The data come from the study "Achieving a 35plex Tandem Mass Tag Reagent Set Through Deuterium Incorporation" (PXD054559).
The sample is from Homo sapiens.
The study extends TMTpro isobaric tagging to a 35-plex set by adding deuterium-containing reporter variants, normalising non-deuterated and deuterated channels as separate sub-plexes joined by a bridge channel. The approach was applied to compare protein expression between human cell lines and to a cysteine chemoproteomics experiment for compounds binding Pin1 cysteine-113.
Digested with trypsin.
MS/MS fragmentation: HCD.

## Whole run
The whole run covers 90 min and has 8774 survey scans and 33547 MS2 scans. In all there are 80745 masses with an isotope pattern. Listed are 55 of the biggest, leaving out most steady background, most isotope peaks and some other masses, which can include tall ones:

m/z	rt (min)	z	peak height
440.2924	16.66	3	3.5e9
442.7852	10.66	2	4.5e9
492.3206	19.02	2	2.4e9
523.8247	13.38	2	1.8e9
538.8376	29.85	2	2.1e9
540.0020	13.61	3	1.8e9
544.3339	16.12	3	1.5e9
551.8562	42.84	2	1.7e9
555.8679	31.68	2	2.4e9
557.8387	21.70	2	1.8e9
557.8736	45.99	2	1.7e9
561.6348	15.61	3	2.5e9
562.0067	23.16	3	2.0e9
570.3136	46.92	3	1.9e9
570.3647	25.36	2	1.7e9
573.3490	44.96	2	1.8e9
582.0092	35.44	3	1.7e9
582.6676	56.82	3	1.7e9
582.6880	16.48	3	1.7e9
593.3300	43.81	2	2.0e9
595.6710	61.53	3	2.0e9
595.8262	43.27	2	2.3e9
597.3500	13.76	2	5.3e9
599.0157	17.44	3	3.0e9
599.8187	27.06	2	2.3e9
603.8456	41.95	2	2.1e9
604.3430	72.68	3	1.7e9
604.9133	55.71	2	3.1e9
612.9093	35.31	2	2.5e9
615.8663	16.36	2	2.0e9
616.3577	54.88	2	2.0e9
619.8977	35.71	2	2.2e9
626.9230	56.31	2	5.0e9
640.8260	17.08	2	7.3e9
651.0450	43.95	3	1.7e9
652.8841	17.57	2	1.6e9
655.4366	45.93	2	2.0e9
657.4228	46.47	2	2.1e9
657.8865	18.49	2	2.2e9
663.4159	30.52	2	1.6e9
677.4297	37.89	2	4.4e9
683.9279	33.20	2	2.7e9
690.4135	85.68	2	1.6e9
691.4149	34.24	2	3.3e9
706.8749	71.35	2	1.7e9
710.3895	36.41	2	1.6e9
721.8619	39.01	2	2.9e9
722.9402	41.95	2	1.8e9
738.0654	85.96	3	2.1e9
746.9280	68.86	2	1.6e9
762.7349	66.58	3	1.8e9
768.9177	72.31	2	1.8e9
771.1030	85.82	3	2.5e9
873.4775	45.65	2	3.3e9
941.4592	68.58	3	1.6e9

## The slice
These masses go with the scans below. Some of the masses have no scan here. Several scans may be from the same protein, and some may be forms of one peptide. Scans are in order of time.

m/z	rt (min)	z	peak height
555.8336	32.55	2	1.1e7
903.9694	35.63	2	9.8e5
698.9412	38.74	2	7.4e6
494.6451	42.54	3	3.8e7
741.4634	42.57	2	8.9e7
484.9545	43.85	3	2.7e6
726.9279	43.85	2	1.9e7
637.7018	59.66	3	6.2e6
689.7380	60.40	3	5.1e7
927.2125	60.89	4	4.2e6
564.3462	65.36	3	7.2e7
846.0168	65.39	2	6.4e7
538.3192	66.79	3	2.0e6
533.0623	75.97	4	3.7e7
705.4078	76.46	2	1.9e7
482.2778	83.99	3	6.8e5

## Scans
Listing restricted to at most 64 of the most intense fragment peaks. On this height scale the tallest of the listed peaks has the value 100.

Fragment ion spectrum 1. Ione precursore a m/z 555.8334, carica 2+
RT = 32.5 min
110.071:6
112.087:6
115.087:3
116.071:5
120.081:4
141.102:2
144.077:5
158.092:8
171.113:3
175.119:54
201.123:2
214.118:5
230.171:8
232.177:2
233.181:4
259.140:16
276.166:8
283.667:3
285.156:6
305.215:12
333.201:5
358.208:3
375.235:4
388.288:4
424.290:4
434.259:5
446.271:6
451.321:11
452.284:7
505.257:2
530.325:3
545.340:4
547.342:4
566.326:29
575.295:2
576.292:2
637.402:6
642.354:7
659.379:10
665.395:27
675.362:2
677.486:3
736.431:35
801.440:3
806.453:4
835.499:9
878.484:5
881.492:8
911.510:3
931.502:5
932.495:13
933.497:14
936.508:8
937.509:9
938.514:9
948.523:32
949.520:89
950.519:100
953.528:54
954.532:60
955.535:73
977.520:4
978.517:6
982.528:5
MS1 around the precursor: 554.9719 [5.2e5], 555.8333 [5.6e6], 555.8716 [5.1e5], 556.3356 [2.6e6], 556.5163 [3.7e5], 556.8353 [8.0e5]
Marked peaks:
175.119  y1
276.166  y2
375.235  y3
446.271  y4
545.340  y5
659.379  y6
452.284  b1
566.326  b2
665.395  b3
736.431  b4
835.499  b5
158.092  y1-NH3
259.140  y2-NH3
358.208  y3-NH3
642.354  y6-NH3
424.290  a1
637.402  a3
285.156  int. NVA
112.087  R-NH3 immonium
120.081  F immonium
305.215  tag ion
Ranked matches:
#1 [+304.2071]-FNVAVTR (confidence 0.99)

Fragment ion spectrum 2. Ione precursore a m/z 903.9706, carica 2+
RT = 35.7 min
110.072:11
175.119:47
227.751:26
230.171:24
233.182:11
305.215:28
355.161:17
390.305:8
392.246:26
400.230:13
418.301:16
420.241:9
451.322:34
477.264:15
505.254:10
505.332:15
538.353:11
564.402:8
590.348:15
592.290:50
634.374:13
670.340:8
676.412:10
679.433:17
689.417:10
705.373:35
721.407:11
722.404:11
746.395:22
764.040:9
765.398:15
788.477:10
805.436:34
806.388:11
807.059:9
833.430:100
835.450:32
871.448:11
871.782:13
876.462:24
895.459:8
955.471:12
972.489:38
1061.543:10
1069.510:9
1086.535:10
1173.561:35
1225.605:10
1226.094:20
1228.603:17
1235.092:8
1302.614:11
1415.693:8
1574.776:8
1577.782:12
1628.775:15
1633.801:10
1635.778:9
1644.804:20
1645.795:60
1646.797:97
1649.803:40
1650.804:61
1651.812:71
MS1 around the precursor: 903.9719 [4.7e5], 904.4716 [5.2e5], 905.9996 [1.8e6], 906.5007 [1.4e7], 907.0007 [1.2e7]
Marked peaks:
175.119  y1
505.254  y4
746.395  y6
972.489  y8
1086.535  y9
1173.561  y10
1302.614  y11
1415.693  y12
392.246  b1
505.332  b2
634.374  b3
721.407  b4
835.450  b5
1061.543  b7
955.471  y8-NH3
1069.510  y9-NH3
895.459  precursor-NH3++
355.161  int. PEQ
305.215  tag ion
Ranked matches:
#1 [+304.2071]-SLESNPEQLQAMR (confidence 0.99)

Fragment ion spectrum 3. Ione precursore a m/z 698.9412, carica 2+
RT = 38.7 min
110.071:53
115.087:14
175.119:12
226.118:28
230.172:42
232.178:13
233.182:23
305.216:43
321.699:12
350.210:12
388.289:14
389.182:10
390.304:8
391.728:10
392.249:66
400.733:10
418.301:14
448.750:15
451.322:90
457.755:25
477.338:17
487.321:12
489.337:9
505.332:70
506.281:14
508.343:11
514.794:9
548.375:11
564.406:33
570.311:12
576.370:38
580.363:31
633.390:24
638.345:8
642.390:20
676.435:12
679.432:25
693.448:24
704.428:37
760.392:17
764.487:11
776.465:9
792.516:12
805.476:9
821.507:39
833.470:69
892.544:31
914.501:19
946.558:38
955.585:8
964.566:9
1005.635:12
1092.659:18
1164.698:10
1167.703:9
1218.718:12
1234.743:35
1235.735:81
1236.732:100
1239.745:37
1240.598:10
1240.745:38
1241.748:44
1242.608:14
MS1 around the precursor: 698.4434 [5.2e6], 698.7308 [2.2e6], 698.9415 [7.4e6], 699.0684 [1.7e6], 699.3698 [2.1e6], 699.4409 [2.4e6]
Marked peaks:
451.322  y1
564.406  y2
693.448  y3
764.487  y4
821.507  y5
892.544  y6
1005.635  y7
392.249  b1
505.332  b2
576.370  b3
633.390  b4
704.428  b5
833.470  b6
946.558  b7
487.321  b2-H2O
477.338  a2
548.375  a3
676.435  a5
805.476  a6
305.216  tag ion
Ranked matches:
#1 [+304.2071]-SLAGAELK[+304.2071] (confidence 0.90)

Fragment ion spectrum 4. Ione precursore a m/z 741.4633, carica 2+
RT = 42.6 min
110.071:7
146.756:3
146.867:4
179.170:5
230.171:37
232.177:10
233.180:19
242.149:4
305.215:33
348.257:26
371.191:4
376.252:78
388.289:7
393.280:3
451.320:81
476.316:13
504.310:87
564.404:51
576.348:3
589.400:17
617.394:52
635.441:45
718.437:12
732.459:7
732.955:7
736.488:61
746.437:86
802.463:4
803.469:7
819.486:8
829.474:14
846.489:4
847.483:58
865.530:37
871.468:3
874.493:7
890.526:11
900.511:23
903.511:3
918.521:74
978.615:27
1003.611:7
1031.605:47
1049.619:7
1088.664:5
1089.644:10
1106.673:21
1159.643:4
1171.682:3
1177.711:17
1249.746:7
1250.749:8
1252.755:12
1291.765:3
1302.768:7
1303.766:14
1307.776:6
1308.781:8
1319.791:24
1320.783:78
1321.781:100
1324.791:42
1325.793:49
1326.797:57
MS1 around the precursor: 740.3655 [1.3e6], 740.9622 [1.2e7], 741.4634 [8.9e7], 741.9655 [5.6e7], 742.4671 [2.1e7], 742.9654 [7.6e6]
Marked peaks:
451.320  y1
564.404  y2
635.441  y3
736.488  y4
865.530  y5
978.615  y6
1106.673  y7
376.252  b1
504.310  b2
617.394  b3
746.437  b4
847.483  b5
918.521  b6
1031.605  b7
1088.664  y7-H2O
1089.644  y7-NH3
829.474  b5-H2O
900.511  b6-H2O
348.257  a1
476.316  a2
589.400  a3
718.437  a4
819.486  a5
890.526  a6
1003.611  a7
732.459  precursor-H2O++
732.955  precursor-NH3++
242.149  int. QL
371.191  int. QLE
305.215  tag ion
Ranked matches:
#1 [+304.2071]-AQLETALK[+304.2071] (confidence 0.99)

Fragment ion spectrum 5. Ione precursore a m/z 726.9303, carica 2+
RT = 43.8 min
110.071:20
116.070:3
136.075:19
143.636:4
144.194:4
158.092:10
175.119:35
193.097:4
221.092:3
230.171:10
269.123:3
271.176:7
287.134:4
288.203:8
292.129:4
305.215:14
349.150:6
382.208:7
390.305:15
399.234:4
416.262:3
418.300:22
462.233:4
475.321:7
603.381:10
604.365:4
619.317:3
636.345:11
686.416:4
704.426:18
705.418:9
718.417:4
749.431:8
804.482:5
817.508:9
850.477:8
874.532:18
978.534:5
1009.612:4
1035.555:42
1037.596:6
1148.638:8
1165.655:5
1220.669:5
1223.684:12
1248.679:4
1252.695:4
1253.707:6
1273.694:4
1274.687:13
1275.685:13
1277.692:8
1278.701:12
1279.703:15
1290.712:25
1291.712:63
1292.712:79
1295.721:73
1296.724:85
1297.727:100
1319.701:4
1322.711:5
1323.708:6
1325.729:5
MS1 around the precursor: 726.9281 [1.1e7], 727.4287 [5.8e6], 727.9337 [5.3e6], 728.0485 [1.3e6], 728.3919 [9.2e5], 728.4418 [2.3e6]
Marked peaks:
175.119  y1
288.203  y2
416.262  y3
636.345  y5
749.431  y6
850.477  y7
978.534  y8
1035.555  y9
418.300  b1
475.321  b2
603.381  b3
704.426  b4
817.508  b5
874.532  b6
1037.596  b7
1165.655  b8
158.092  y1-NH3
271.176  y2-NH3
399.234  y3-NH3
619.317  y5-NH3
686.416  b4-H2O
1148.638  b8-NH3
390.305  a1
718.417  precursor-NH3++
269.123  int. GQT-H2O
287.134  int. GQT
349.150  int. GYQ
462.233  int. IGYQ
136.075  Y immonium
305.215  tag ion
Ranked matches:
#1 [+304.2071]-IGQTIGYQIR (confidence 0.99)

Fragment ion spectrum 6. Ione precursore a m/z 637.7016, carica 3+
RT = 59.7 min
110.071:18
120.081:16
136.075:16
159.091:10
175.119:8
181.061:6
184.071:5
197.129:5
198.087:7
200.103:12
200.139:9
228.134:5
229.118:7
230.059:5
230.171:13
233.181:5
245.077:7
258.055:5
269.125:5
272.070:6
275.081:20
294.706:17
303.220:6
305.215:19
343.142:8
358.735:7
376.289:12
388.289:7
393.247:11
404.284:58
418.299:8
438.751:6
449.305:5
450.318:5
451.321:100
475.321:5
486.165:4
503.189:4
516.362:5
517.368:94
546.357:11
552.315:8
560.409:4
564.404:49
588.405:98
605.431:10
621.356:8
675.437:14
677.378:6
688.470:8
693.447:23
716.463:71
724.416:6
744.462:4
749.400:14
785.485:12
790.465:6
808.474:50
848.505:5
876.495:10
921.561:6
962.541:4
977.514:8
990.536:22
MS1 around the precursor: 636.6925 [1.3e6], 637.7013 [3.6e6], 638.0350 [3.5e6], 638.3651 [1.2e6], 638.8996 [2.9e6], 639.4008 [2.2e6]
Marked peaks:
451.321  y1
564.404  y2
693.447  y3
808.474  y4
921.561  y5
404.284  b1
517.368  b2
588.405  b3
716.463  b4
876.495  b5
990.536  b6
675.437  y3-H2O
790.465  y4-H2O
376.289  a1
560.409  a3
688.470  a4
848.505  a5
962.541  a6
200.103  int. AQ
200.139  int. NI-CO
228.134  int. NI
229.118  int. ID
245.077  int. DE
275.081  int. C[+57.0215]N
503.189  int. C[+57.0215]NID
305.215  tag ion
Ranked matches:
#1 [+304.2071]-VLAQC[+57.0215]NIDELK[+304.2071] (confidence 0.99)

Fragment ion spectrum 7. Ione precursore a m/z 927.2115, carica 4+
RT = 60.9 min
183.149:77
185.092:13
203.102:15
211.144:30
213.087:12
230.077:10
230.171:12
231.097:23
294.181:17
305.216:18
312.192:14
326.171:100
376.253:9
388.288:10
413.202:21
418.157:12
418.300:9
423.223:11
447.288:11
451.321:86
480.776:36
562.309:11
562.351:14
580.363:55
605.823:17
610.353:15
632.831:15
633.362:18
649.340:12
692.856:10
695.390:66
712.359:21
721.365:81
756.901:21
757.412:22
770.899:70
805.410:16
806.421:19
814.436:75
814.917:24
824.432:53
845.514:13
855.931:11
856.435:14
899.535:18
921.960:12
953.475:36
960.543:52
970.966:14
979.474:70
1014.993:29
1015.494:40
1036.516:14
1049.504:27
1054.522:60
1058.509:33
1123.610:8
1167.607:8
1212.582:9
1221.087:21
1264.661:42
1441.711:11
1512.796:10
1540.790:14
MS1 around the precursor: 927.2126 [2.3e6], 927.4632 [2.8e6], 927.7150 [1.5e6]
Marked peaks:
451.321  y1
580.363  y2
695.390  y3
824.432  y4
953.475  y5
1054.522  y6
1167.607  y7
1264.661  y8
632.831  y8++
633.362  b3
845.514  b5
960.543  b6
480.776  b6++
1123.610  b7
562.309  b7++
605.823  b8++
649.340  b9++
692.856  b10++
1441.711  b11
721.365  b11++
1540.790  b12
770.899  b12++
921.960  b15++
979.474  b16++
1014.993  b17++
1058.509  b18++
1221.087  b21++
562.351  y2-H2O
806.421  y4-H2O
1036.516  y6-H2O
712.359  b11-H2O++
805.410  b13-H2O++
855.931  b14-H2O++
970.966  b16-NH3++
1049.504  b18-H2O++
1212.582  b21-NH3++
1512.796  a12
183.149  int. PL-CO
185.092  int. SP
203.102  int. TE-CO
211.144  int. PL
213.087  int. DP
230.077  int. ND
231.097  int. TE
294.181  int. PIT-H2O
312.192  int. PIT
326.171  int. PLD
413.202  int. SPLD
418.157  int. STND
423.223  int. PLDP
305.216  tag ion
856.435  b14-H2O++ 13C
1015.494  b17++ 13C
Ranked matches:
#1 [+304.2071]-RGDVIDYSSSGVSTNDASPLDPITEEDEK[+304.2071] as its M+1 isotope (confidence 0.99)

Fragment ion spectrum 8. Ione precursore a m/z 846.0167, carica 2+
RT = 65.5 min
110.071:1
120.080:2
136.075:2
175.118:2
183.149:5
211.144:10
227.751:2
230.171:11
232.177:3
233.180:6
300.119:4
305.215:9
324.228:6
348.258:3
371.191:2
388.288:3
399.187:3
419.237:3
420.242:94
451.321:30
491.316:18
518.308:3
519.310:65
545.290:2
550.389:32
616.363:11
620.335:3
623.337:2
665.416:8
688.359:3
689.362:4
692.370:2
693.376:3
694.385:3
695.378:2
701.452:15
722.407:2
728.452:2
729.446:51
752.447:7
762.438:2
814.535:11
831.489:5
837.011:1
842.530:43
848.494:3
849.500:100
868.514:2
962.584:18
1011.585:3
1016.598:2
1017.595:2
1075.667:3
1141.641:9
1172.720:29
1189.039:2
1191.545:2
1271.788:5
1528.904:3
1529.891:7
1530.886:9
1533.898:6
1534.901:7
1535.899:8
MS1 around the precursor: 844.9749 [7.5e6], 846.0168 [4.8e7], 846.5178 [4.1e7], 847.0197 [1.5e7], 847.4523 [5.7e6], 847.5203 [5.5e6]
Marked peaks:
451.321  y1
550.389  y2
665.416  y3
752.447  y4
849.500  y5
962.584  y6
1075.667  y7
1172.720  y8
1271.788  y9
420.242  b1
519.310  b2
616.363  b3
729.446  b4
842.530  b5
1141.641  b8
831.489  y5-H2O
491.316  a2
701.452  a4
814.535  a5
837.011  precursor-H2O++
183.149  int. PL-CO
211.144  int. PL
300.119  int. PSD
324.228  int. PLL
399.187  int. PSDV
623.337  int. PLLPSD
305.215  tag ion
Ranked matches:
#1 [+304.2071]-DVPLLPSDVK[+304.2071] (confidence 0.99)

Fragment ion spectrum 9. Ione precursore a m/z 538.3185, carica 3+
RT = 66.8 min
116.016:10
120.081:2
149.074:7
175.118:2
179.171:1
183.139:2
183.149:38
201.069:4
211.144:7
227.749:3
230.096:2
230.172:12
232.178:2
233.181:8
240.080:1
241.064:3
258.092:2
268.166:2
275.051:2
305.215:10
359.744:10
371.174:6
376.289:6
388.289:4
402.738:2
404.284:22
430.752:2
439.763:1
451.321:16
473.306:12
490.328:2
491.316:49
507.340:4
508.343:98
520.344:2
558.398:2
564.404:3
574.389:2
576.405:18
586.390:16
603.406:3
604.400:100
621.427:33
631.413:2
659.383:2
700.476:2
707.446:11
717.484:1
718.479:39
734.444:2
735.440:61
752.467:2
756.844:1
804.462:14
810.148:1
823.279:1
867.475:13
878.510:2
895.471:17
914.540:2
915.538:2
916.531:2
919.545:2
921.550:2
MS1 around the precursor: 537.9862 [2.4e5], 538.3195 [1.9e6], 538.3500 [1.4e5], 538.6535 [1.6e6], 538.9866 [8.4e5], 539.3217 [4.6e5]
Marked peaks:
451.321  y1
508.343  y2
621.427  y3
718.479  y4
359.744  y4++
878.510  y5
439.763  y5++
404.284  b1
491.316  b2
604.400  b3
735.440  b4
895.471  b5
490.328  y2-H2O
473.306  b2-H2O
586.390  b3-H2O
376.289  a1
576.405  a3
707.446  a4
867.475  a5
183.149  int. PL-CO
211.144  int. PL
230.096  int. C[+57.0215]P-CO
258.092  int. C[+57.0215]P
268.166  int. PLG
371.174  int. C[+57.0215]PL
305.215  tag ion
Ranked matches:
#1 [+304.2071]-VSLMC[+57.0215]PLGK[+304.2071] (confidence 0.99)

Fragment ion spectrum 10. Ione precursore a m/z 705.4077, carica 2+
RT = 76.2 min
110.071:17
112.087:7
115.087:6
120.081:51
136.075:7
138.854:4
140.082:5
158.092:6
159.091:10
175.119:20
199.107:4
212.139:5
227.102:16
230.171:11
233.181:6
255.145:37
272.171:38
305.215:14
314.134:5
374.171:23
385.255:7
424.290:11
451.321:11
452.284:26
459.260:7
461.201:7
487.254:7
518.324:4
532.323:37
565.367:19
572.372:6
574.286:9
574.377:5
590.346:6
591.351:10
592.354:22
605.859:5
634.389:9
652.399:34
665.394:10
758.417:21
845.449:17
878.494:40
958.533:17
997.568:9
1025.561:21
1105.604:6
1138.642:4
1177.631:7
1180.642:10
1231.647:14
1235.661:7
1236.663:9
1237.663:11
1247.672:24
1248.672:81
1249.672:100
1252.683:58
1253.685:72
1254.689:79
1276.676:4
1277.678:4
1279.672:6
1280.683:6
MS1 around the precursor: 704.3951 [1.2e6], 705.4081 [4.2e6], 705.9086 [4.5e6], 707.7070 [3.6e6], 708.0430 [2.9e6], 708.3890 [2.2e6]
Marked peaks:
175.119  y1
272.171  y2
385.255  y3
532.323  y4
758.417  y6
845.449  y7
958.533  y8
452.284  b1
565.367  b2
652.399  b3
878.494  b5
1025.561  b6
1138.642  b7
158.092  y1-NH3
255.145  y2-NH3
634.389  b3-H2O
424.290  a1
997.568  a6
314.134  int. SPE
374.171  int. PEF
461.201  int. SPEF
487.254  int. PEFI
112.087  R-NH3 immonium
120.081  F immonium
305.215  tag ion
Ranked matches:
#1 [+304.2071]-FLSPEFIPR (confidence 0.99)

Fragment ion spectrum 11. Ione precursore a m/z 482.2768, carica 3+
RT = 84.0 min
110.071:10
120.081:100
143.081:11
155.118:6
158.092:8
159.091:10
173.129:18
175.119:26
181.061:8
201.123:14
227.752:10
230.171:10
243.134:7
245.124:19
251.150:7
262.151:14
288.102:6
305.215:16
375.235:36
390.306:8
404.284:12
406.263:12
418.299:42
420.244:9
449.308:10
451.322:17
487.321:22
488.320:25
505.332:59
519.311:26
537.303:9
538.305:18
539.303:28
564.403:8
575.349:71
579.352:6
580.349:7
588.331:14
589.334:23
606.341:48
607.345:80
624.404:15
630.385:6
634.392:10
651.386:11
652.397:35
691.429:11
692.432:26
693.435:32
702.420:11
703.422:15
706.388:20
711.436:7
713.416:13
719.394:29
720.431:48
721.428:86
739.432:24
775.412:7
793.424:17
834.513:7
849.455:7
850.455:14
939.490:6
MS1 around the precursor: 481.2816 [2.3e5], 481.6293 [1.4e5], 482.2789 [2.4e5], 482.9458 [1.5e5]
Marked peaks:
175.119  y1
262.151  y2
375.235  y3
488.320  y4
575.349  y5
706.388  y6
793.424  y7
418.299  b1
505.332  b2
652.397  b3
739.432  b4
158.092  y1-NH3
245.124  y2-NH3
775.412  y7-H2O
487.321  b2-H2O
634.392  b3-H2O
721.428  b4-H2O
939.490  b6-H2O
390.306  a1
624.404  a3
711.436  a4
173.129  int. SL-CO
201.123  int. SL
120.081  F immonium
305.215  tag ion
Ranked matches:
#1 [+304.2071]-LSFSMSLLSR (confidence 0.99)

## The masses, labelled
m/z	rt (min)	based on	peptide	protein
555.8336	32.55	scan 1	[+304.2071]-FNVAVTR	MOV10
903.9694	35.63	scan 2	[+304.2071]-SLESNPEQLQAMR	MOV10
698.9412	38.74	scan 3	[+304.2071]-SLAGAELK[+304.2071]	QSOX2
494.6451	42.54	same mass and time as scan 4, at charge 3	[+304.2071]-AQLETALK[+304.2071]	MOV10 (or a close relative)
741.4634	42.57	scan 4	[+304.2071]-AQLETALK[+304.2071]	MOV10 (or a close relative)
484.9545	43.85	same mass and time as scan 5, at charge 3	[+304.2071]-IGQTIGYQIR	YTHDC2
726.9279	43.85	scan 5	[+304.2071]-IGQTIGYQIR	YTHDC2
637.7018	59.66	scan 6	[+304.2071]-VLAQC[+57.0215]NIDELK[+304.2071]	KIDINS220
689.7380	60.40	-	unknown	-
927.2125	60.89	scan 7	[+304.2071]-RGDVIDYSSSGVSTNDASPLDPITEEDEK[+304.2071] as its M+1 isotope	KIDINS220
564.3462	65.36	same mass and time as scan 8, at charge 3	[+304.2071]-DVPLLPSDVK[+304.2071]	MOV10
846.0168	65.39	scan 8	[+304.2071]-DVPLLPSDVK[+304.2071]	MOV10
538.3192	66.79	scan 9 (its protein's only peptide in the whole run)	[+304.2071]-VSLMC[+57.0215]PLGK[+304.2071]	PIAS2 (or a close relative) (rests on one peptide)
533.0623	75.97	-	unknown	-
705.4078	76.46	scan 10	[+304.2071]-FLSPEFIPR	MRPL19
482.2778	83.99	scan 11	[+304.2071]-LSFSMSLLSR	MOV10

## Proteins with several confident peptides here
- Scans 1, 2, 4, 8 and 11: 5 peptides of Helicase MOV-10 (MOV10, Q9HCE1). These scans cover residues 325-332, 427-436, 480-489, 496-508 and 905-911 of its 1003 residues. 1 of the peptides could also come from a close relative.
- Scans 6 and 7: 2 peptides of Kinase D-interacting substrate of 220 kDa (KIDINS220, Q9ULH0). These scans cover residues 1246-1256 and 1454-1482 of its 1771 residues.